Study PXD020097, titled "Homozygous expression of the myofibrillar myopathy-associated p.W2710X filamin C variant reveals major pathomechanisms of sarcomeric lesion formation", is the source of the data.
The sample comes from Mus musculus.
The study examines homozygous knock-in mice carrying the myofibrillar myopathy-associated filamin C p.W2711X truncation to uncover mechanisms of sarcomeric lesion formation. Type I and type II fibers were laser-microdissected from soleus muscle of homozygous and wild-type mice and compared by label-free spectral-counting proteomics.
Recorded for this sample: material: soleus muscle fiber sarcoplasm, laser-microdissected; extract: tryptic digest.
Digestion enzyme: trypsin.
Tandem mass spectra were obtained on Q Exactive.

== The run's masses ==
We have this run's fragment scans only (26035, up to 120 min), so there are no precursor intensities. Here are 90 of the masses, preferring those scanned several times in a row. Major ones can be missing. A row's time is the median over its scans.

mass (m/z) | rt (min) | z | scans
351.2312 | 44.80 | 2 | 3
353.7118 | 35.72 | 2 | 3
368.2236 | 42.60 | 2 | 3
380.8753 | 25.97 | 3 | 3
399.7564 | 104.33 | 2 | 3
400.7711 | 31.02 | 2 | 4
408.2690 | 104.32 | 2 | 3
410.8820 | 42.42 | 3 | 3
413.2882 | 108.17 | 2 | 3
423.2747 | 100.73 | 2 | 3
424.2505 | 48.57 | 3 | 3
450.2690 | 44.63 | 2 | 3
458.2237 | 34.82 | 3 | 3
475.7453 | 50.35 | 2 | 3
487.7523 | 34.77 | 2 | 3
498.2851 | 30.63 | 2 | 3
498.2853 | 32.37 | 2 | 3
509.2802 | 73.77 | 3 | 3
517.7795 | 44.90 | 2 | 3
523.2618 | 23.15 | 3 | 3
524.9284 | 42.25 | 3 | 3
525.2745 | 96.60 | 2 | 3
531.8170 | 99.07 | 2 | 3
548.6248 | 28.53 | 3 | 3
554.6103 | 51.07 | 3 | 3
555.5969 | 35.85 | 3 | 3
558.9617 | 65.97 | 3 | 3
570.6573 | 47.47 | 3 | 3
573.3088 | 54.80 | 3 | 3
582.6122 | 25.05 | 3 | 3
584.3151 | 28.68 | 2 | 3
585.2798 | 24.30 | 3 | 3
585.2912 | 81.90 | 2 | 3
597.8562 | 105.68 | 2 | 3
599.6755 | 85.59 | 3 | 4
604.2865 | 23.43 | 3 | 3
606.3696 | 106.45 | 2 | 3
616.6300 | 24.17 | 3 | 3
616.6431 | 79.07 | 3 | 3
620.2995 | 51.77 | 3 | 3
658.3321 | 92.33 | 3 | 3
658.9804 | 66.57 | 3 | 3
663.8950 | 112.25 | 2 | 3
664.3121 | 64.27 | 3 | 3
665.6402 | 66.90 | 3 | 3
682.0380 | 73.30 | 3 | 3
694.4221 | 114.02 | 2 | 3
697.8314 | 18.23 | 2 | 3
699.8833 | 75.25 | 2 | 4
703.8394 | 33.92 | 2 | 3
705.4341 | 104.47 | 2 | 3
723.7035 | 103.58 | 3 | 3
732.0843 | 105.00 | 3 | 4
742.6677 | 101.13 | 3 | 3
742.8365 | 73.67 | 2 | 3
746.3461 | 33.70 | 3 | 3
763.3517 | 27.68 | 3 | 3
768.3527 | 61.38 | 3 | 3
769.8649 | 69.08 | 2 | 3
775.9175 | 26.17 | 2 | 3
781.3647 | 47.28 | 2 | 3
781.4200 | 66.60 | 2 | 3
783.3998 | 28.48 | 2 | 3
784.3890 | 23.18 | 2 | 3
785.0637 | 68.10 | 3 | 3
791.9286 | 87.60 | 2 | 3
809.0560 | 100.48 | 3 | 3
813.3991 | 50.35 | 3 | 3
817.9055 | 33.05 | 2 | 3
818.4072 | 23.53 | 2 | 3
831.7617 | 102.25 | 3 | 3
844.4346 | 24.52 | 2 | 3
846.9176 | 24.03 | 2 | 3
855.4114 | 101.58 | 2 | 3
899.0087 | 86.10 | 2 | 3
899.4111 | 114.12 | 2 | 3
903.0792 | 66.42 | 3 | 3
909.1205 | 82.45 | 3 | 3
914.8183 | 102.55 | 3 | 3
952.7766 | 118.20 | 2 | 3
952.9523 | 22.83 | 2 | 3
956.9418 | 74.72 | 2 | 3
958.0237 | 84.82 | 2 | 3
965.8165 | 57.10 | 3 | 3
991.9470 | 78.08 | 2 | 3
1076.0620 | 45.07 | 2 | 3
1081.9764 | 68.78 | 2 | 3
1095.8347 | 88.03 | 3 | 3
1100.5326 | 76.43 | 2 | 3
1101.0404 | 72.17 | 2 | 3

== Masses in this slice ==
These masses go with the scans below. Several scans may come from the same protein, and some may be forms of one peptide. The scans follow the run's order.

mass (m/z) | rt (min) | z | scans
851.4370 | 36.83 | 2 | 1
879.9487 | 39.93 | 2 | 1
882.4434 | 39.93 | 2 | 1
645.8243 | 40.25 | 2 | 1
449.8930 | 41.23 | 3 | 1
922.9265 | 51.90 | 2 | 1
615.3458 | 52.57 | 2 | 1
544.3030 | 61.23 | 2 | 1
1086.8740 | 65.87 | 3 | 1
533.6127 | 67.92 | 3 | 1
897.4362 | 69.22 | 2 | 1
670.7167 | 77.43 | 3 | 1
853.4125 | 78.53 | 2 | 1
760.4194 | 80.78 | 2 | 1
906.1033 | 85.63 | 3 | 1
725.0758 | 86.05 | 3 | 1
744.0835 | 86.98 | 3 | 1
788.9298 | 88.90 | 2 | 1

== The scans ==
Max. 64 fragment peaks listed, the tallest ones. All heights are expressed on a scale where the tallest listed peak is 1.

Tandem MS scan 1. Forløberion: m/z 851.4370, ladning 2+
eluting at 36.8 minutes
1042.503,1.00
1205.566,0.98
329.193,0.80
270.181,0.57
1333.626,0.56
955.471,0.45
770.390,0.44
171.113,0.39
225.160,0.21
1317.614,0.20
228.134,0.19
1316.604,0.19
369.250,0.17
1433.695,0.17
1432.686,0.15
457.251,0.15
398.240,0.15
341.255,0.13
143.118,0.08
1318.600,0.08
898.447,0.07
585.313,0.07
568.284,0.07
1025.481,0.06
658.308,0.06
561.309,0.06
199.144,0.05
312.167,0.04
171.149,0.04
Possible peptides:
1) VAVVQYSGQGQQQPGR [0.99]
From: Collagen alpha-1(VI) chain (Col6a1, Q04857)
Assignments: 143.118 is a2, 171.113 is b2, 171.149 is VV-CO internal, 199.144 is VV internal, 228.134 is VQ internal, 270.181 is b3, 312.167 is y3-NH3, 329.193 is y3, 341.255 is a4, 369.250 is b4, 398.240 is AVVQ internal, 457.251 is y4, 568.284 is y5-NH3, 585.313 is y5, 658.308 is y12-H2O++, 770.390 is y7, 898.447 is y8, 955.471 is y9, 1025.481 is y10-NH3, 1042.503 is y10, 1205.566 is y11, 1316.604 is y12-NH3, 1317.614 is y12-NH3 iso1, 1333.626 is y12, 1432.686 is y13, 1433.695 is y13 iso1

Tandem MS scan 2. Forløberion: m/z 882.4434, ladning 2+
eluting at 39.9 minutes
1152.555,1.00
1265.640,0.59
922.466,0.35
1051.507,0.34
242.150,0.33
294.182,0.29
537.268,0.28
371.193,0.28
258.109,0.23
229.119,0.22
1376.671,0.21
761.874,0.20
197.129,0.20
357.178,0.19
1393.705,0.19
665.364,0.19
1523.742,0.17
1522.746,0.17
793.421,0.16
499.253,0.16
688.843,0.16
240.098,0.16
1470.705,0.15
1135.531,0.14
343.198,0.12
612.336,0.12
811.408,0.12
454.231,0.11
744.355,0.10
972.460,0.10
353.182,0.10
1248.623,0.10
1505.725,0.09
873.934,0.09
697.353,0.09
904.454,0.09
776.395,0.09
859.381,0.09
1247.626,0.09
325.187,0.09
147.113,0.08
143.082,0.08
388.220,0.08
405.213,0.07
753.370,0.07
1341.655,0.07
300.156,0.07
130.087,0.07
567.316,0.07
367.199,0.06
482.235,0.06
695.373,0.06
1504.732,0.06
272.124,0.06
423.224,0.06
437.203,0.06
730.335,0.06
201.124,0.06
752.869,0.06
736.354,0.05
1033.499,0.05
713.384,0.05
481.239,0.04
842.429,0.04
Possible peptides:
1) AAVEQLTEEQKNEFK [0.99]
From: Troponin C, slow skeletal and cardiac muscles (Tnnc1, P19123)
Assignments: 130.087 is y1-NH3, 143.082 is b2, 147.113 is y1, 201.124 is VE-CO internal, 229.119 is VE internal, 240.098 is EQ-H2O internal, 242.150 is b3, 258.109 is EQ internal, 294.182 is y2, 300.156 is AVE internal, 343.198 is a4, 353.182 is b4-H2O, 357.178 is VEQ internal, 371.193 is b4, 405.213 is y3-H2O, 423.224 is y3, 481.239 is b5-H2O, 499.253 is b5, 537.268 is y4, 612.336 is b6, 665.364 is y5, 688.843 is y11-NH3++, 695.373 is b7-H2O, 697.353 is y11++, 713.384 is b7, 752.869 is y12-H2O++, 753.370 is y12-H2O++ iso1, 761.874 is y12++, 776.395 is y6-NH3, 793.421 is y6, 811.408 is y13++, 842.429 is b8, 873.934 is precursor-NH3++, 904.454 is y7-H2O, 922.466 is y7, 1033.499 is y8-H2O, 1051.507 is y8, 1135.531 is y9-NH3, 1152.555 is y9, 1247.626 is y10-H2O, 1248.623 is y10-NH3, 1265.640 is y10, 1341.655 is b12, 1376.671 is y11-NH3, 1393.705 is y11, 1470.705 is b13, 1504.732 is y12-H2O, 1505.725 is y12-NH3, 1522.746 is y12, 1523.742 is y12 iso1

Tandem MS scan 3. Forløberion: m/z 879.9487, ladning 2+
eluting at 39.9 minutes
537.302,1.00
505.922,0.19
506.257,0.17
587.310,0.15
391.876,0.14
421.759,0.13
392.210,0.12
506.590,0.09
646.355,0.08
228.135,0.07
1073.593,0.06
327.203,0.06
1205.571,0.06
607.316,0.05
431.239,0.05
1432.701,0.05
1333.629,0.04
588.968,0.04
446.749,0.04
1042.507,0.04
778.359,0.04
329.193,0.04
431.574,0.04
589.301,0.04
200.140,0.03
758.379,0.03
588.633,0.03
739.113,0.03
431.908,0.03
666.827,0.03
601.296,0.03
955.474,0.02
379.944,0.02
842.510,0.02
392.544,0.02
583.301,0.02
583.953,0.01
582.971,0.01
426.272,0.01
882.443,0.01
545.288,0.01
Possible peptides:
1) (cam)-VAVVQYSGQGQQQPGR [0.40]
From: Collagen alpha-1(VI) chain (Col6a1, Q04857), if the peptide is right
Assignments: 200.140 is a2, 228.135 is b2, 327.203 is b3, 329.193 is y3, 426.272 is b4, 537.302 is b5-NH3, 955.474 is y9, 1042.507 is y10, 1205.571 is y11, 1333.629 is y12, 1432.701 is y13

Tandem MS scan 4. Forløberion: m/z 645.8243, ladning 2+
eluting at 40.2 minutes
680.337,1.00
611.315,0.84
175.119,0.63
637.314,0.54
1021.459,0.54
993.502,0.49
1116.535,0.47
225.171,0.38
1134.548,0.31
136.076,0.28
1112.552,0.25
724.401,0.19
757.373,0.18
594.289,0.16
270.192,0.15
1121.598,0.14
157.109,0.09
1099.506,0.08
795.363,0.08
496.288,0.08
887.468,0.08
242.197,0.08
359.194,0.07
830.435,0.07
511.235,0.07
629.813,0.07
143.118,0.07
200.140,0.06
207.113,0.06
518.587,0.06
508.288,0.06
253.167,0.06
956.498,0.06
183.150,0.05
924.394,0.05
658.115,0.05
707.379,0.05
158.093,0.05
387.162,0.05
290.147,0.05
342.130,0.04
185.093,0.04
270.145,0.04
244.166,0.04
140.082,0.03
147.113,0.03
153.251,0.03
Possible peptides:
1) RLPEDLYNDR [0.99]
From: Cytochrome b-c1 complex subunit 7 (Uqcrb, Q9D855)
Assignments: 136.076 is Y immonium, 157.109 is y1-H2O, 158.093 is y1-NH3, 175.119 is y1, 242.197 is a2, 253.167 is b2-NH3, 270.192 is b2, 290.147 is y2, 342.130 is PED internal, 387.162 is y3-NH3, 496.288 is b4, 511.235 is y8++, 594.289 is b5-NH3, 611.315 is b5, 637.314 is precursor-NH3++, 680.337 is y5, 707.379 is b6-NH3, 724.401 is b6, 795.363 is y6, 887.468 is b7, 1021.459 is y8, 1099.506 is b9-NH3, 1116.535 is b9, 1134.548 is y9

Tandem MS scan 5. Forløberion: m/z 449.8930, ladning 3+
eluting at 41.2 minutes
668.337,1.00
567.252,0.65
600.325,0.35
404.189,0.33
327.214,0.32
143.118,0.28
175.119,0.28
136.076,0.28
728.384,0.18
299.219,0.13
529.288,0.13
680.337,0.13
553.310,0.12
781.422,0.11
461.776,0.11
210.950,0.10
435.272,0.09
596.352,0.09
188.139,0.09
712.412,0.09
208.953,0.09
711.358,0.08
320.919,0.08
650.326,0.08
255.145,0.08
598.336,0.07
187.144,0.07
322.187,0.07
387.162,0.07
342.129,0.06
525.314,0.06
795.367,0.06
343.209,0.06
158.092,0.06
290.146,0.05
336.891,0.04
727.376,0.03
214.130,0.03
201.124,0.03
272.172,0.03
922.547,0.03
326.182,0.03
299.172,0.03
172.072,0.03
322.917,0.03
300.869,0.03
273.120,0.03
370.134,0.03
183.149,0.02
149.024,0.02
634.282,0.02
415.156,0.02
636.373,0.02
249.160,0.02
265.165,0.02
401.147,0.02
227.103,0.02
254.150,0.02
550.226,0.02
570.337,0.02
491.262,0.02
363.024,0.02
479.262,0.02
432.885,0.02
Relative to scan 4, this peptide measures about 57.02 Da heavier. The peaks in common include scan 4's y1, y2, y5 and y6. Shifted by that mass: scan 4's b2 to 327.214, b4 to 553.310, b5 to 668.337, b6 to 781.422.
Possible peptides:
1) (cam)-RLPEDLYNDR [0.85]
From: Cytochrome b-c1 complex subunit 7 (Uqcrb, Q9D855)
Assignments: 136.076 is Y immonium, 158.092 is y1-NH3, 175.119 is y1, 214.130 is b1, 227.103 is PE internal, 273.120 is y2-NH3, 290.146 is y2, 299.219 is a2, 327.214 is b2, 342.129 is PED internal, 387.162 is y3-NH3, 404.189 is y3, 525.314 is a4, 550.226 is y4-NH3, 553.310 is b4, 567.252 is y4, 650.326 is b5-H2O, 668.337 is b5, 680.337 is y5, 781.422 is b6, 795.367 is y6

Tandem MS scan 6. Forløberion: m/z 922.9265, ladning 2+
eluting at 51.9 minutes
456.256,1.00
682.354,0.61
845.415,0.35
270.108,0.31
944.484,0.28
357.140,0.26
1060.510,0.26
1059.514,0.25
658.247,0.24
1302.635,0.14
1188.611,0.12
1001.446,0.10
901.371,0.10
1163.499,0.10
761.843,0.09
Possible peptides:
1) (cam)-PDSWDKDVYPEPPSR [0.75]
From: NADH dehydrogenase [ubiquinone] 1 beta subcomplex subunit 10 (Ndufb10, Q9DCS9), if the peptide is right
Assignments: 270.108 is b2, 357.140 is b3, 456.256 is y4, 658.247 is b5, 682.354 is y6, 845.415 is y7, 901.371 is b7, 944.484 is y8, 1059.514 is y9, 1060.510 is y9 iso1, 1163.499 is b9, 1302.635 is y11

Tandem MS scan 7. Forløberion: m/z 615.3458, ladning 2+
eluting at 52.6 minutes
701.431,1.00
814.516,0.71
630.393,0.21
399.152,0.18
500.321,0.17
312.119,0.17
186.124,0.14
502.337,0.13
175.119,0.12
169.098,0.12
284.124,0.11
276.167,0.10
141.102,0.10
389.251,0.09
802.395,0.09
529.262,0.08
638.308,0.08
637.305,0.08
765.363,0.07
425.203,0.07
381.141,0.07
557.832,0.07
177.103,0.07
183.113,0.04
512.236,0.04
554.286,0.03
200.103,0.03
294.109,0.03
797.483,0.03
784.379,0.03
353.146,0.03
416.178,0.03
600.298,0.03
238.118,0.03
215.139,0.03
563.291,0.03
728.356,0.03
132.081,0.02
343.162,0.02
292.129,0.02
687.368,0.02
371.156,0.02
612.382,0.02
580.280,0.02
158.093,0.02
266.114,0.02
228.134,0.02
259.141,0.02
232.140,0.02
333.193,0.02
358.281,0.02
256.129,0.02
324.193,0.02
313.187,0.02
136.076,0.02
Possible peptides:
1) (carb)-DEKLAQLITR [0.40]
2) (carb)-DEKLAQIITR [0.40]
Leucine and isoleucine cannot be told apart here.
From: Myosin-4 (Myh4, Q5SX39) (or a close relative)
Assignments, taking the likeliest candidate: 158.093 is y1-NH3, 175.119 is y1, 200.103 is AQ internal, 215.139 is IT internal, 259.141 is y2-NH3, 276.167 is y2, 313.187 is LAQ internal, 389.251 is y3, 399.152 is b3-NH3, 416.178 is b3, 502.337 is y4, 512.236 is b4-NH3, 529.262 is b4, 600.298 is b5, 612.382 is y5-H2O, 630.393 is y5, 701.431 is y6, 728.356 is b6, 797.483 is y7-NH3, 814.516 is y7

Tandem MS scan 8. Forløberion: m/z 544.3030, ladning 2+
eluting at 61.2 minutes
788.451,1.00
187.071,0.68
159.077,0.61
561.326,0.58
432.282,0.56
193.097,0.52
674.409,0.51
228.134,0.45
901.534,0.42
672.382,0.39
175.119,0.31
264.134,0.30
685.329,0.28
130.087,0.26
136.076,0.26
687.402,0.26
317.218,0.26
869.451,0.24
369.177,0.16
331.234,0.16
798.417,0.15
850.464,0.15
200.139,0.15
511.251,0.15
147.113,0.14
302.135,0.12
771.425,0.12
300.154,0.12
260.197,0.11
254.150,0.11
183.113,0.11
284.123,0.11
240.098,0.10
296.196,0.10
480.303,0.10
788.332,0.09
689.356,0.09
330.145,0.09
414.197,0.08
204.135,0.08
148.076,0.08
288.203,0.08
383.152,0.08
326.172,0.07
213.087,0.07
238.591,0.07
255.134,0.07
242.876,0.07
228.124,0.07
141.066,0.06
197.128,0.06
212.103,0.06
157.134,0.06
Possible peptides: unidentified

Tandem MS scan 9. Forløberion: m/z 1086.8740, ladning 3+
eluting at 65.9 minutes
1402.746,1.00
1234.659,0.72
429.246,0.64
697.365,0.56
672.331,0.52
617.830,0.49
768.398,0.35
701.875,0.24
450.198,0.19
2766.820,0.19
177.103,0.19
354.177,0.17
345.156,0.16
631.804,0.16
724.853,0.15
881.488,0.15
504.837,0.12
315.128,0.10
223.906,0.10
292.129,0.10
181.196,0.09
Possible peptides:
1) (cam)-FSASSTVSSHITVSSSAYPAPQQLAGPNPGQK [0.40]
From: Myotilin (Myot, Q9JIF9), if the peptide is right
Assignments: 177.103 is a1, 292.129 is b2, 345.156 is b3-H2O, 354.177 is PQQ internal, 429.246 is y4, 450.198 is b4, 617.830 is y12++, 631.804 is b12++, 672.331 is b13-H2O++, 697.365 is y7, 701.875 is y14++, 724.853 is b14++, 768.398 is y8, 881.488 is y9, 1234.659 is y12, 1402.746 is y14

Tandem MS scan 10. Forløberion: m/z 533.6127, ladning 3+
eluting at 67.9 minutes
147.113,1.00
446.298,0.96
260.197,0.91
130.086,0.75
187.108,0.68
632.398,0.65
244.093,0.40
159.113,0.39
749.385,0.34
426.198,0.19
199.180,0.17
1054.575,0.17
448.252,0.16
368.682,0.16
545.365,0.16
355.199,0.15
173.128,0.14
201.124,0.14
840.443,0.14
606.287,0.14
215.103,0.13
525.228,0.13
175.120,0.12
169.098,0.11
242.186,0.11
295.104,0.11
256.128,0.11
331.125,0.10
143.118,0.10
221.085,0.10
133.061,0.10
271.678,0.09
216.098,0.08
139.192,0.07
Possible peptides: unknown

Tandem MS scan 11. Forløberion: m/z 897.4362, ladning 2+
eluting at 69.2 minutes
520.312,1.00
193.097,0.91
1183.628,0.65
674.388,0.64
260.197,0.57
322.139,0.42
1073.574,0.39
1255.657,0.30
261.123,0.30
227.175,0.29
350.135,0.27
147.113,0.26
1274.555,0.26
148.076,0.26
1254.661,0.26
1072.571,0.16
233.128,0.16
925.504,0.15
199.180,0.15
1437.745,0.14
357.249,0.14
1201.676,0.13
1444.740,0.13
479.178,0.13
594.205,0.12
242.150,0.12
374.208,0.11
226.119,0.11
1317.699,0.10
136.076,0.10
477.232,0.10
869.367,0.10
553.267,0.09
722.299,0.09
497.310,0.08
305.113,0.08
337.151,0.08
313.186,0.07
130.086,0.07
Possible peptides:
1) (cam)-YEEDKFYLEPYLK [0.70]
From: Cytochrome b-c1 complex subunit 7 (Uqcrb, Q9D855), if the peptide is right
Assignments: 130.086 is y1-NH3, 136.076 is Y immonium, 147.113 is y1, 193.097 is a1, 233.128 is PY-CO internal, 260.197 is y2, 261.123 is PY internal, 322.139 is a2, 350.135 is b2, 374.208 is PYL internal, 479.178 is b3, 520.312 is y4, 553.267 is FYLE internal, 594.205 is b4, 722.299 is b5, 869.367 is b6, 925.504 is y7, 1072.571 is y8, 1274.555 is b9, 1444.740 is y11

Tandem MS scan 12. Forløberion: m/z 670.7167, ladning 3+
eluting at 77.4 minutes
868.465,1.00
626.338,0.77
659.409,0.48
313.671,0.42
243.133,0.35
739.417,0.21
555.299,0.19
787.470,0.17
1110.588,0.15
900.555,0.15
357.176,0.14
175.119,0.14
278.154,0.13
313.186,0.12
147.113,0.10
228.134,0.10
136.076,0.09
Possible peptides:
1) (cam)-RNVQALEIELQSQLALK [0.70]
From: Keratin, type I cytoskeletal 10 (KRT10, P13645, Homo sapiens) (or a close relative), a common contaminant, if the peptide is right
Assignments: 147.113 is y1, 228.134 is VQ internal, 243.133 is LE internal, 278.154 is b4++, 313.186 is QAL internal, 313.671 is b5++, 555.299 is b4, 626.338 is b5, 659.409 is y6, 739.417 is b6, 787.470 is y7, 868.465 is b7, 900.555 is y8, 1110.588 is b9

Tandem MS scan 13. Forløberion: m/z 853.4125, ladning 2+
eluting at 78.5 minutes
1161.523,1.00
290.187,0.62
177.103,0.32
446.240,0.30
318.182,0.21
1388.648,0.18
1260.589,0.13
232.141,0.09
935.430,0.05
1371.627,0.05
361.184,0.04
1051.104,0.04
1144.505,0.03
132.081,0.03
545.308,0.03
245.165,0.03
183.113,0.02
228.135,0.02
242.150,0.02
Possible peptides:
1) (cam)-FIQVPENMSIEEGR [0.35]
From: Myotilin (Myot, Q9JIF9), if the peptide is right
Assignments: 177.103 is a1, 228.135 is QV internal, 232.141 is y2, 242.150 is IQ internal, 290.187 is a2, 318.182 is b2, 361.184 is y3, 446.240 is b3, 545.308 is b4, 935.430 is y8, 1144.505 is y10-NH3, 1161.523 is y10, 1260.589 is y11, 1371.627 is y12-NH3, 1388.648 is y12

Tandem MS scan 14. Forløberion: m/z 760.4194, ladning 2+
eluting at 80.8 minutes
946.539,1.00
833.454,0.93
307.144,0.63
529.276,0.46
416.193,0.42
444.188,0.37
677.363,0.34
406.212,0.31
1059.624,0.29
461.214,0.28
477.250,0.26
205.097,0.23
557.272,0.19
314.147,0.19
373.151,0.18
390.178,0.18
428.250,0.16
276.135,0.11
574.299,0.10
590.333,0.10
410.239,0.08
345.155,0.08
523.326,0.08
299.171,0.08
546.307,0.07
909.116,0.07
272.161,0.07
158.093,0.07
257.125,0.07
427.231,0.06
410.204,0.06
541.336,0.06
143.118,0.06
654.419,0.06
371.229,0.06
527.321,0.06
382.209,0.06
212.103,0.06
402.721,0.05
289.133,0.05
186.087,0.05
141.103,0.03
Possible peptides:
1) FGANAILGVSLAVC(cam)K [0.99]
From: Alpha-enolase (Eno1, P17182) (or a close relative)
Assignments: 158.093 is AN-CO internal, 186.087 is AN internal, 205.097 is b2, 257.125 is ANA internal, 272.161 is SLA internal, 276.135 is b3, 289.133 is y2-H2O, 299.171 is NAI internal, 307.144 is y2, 314.147 is GANA internal, 371.229 is VSLA internal, 373.151 is b4-NH3, 390.178 is b4, 406.212 is y3, 444.188 is b5-NH3, 461.214 is b5, 477.250 is y4, 546.307 is a6, 557.272 is b6-NH3, 574.299 is b6, 590.333 is y5, 677.363 is y6, 833.454 is y8, 946.539 is y9, 1059.624 is y10

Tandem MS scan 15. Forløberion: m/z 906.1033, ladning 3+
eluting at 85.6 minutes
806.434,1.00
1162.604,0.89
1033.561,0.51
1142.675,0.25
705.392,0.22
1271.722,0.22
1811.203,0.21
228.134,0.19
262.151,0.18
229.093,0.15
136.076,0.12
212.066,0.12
Possible peptides:
1) NNDPDTTEVNLNNIENITTQTLSR [0.90]
From: Leiomodin-2 (Lmod2, Q3UHZ5)
Assignments: 212.066 is b2-NH3, 228.134 is NL internal, 229.093 is b2, 262.151 is y2, 705.392 is y6, 806.434 is y7, 1033.561 is y9, 1162.604 is y10

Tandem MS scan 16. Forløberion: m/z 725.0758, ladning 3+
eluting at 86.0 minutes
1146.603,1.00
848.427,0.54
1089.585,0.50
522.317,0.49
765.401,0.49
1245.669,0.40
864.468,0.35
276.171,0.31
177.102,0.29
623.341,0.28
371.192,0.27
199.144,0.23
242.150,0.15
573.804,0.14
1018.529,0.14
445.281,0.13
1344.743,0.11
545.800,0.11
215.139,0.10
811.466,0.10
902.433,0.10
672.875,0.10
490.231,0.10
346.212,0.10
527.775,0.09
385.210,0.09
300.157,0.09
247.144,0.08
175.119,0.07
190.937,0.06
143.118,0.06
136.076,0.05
Possible peptides:
1) AGIEIFVVVVGPQVNEPHIR [0.99]
From: Collagen alpha-1(VI) chain (Col6a1, Q04857)
Assignments: 175.119 is y1, 199.144 is VV internal, 242.150 is b3, 247.144 is FV internal, 300.157 is GIE internal, 346.212 is FVV internal, 371.192 is b4, 445.281 is FVVV internal, 522.317 is y4, 573.804 is y10++, 623.341 is y11++, 672.875 is y12++, 765.401 is y6, 811.466 is b8-H2O, 864.468 is y7, 1089.585 is y9, 1146.603 is y10, 1245.669 is y11, 1344.743 is y12

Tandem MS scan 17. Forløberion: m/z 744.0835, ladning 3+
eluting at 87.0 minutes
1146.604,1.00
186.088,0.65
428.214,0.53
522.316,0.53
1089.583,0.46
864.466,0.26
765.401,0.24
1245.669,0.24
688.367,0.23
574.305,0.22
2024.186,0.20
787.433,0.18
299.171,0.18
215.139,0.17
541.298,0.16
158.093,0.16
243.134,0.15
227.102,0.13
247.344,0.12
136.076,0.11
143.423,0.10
Relative to scan 16, this peptide measures about 57.02 Da heavier. Shared peaks include scan 16's y4, y6, y7, y9, y10 and y11. Shifted by that mass: scan 16's b3 to 299.171, b4 to 428.214.
Possible peptides:
1) (cam)-AGIEIFVVVVGPQVNEPHIR [0.75]
From: Collagen alpha-1(VI) chain (Col6a1, Q04857), if the peptide is right
Assignments: 158.093 is a2, 186.088 is b2, 215.139 is IE-CO internal, 227.102 is EP internal, 243.134 is IE internal, 299.171 is b3, 428.214 is b4, 522.316 is y4, 541.298 is b5, 688.367 is b6, 765.401 is y6, 787.433 is b7, 864.466 is y7, 1089.583 is y9, 1146.604 is y10, 1245.669 is y11

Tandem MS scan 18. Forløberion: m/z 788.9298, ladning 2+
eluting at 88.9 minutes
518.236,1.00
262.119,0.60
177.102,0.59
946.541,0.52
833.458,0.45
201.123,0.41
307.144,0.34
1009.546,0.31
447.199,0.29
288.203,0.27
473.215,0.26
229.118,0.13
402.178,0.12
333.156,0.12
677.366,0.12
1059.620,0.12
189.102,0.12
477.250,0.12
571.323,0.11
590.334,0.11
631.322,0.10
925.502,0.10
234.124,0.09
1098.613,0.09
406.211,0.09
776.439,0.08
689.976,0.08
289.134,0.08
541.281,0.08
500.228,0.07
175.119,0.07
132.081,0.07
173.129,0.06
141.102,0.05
Compared with scan 14, this peptide measures about 57.02 Da heavier. Recurring here: that scan's y2, y3, y4, y5, y6, y8, y9 and y10. Moved by the same mass: that scan's b2 to 262.119, b3 to 333.156, b4 to 447.199, b5 to 518.236, b6 to 631.322.
Possible peptides:
1) (cam)-FGANAILGVSLAVC(cam)K [0.75]
From: Alpha-enolase (Eno1, P17182) (or a close relative), if the peptide is right
Assignments: 173.129 is SL-CO internal, 177.102 is a1, 201.123 is SL internal, 234.124 is a2, 262.119 is b2, 289.134 is y2-H2O, 307.144 is y2, 333.156 is b3, 406.211 is y3, 447.199 is b4, 477.250 is y4, 500.228 is b5-H2O, 518.236 is b5, 590.334 is y5, 631.322 is b6, 677.366 is y6, 776.439 is y7, 833.458 is y8, 946.541 is y9, 1059.620 is y10

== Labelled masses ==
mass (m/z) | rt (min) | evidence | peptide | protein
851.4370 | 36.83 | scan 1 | VAVVQYSGQGQQQPGR | Col6a1
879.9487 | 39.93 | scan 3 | (cam)-VAVVQYSGQGQQQPGR (only a guess) | Col6a1, if the peptide is right
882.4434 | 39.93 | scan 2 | AAVEQLTEEQKNEFK | Tnnc1
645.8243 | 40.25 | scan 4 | RLPEDLYNDR | Uqcrb
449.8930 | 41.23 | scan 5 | (cam)-RLPEDLYNDR | Uqcrb
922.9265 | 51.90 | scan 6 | (cam)-PDSWDKDVYPEPPSR (uncertain) | Ndufb10, if the peptide is right
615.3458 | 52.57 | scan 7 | (carb)-DEKLAQLITR (I or L uncertain) | Myh4 (or a close relative)
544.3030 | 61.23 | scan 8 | unknown | -
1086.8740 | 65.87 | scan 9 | (cam)-FSASSTVSSHITVSSSAYPAPQQLAGPNPGQK (only a guess) | Myot, if the peptide is right
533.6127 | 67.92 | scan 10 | unknown | -
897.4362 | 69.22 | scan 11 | (cam)-YEEDKFYLEPYLK (uncertain) | Uqcrb, if the peptide is right
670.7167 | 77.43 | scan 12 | (cam)-RNVQALEIELQSQLALK (uncertain) | KRT10 of Homo sapiens (or a close relative), a contaminant, if the peptide is right
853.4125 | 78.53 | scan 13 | (cam)-FIQVPENMSIEEGR (only a guess) | Myot, if the peptide is right
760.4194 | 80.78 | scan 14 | FGANAILGVSLAVC(cam)K | Eno1 (or a close relative)
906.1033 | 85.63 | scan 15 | NNDPDTTEVNLNNIENITTQTLSR | Lmod2
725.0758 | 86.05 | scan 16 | AGIEIFVVVVGPQVNEPHIR | Col6a1
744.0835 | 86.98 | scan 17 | (cam)-AGIEIFVVVVGPQVNEPHIR (uncertain) | Col6a1, if the peptide is right
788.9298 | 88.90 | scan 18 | (cam)-FGANAILGVSLAVC(cam)K (uncertain) | Eno1 (or a close relative), if the peptide is right

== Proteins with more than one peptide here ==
- Scans 1 and 16: 2 peptides of Collagen alpha-1(VI) chain (Col6a1, Q04857). These scans cover residues 870-885 and 962-981 of its 1025 residues. Scans 3 and 17 may belong here too.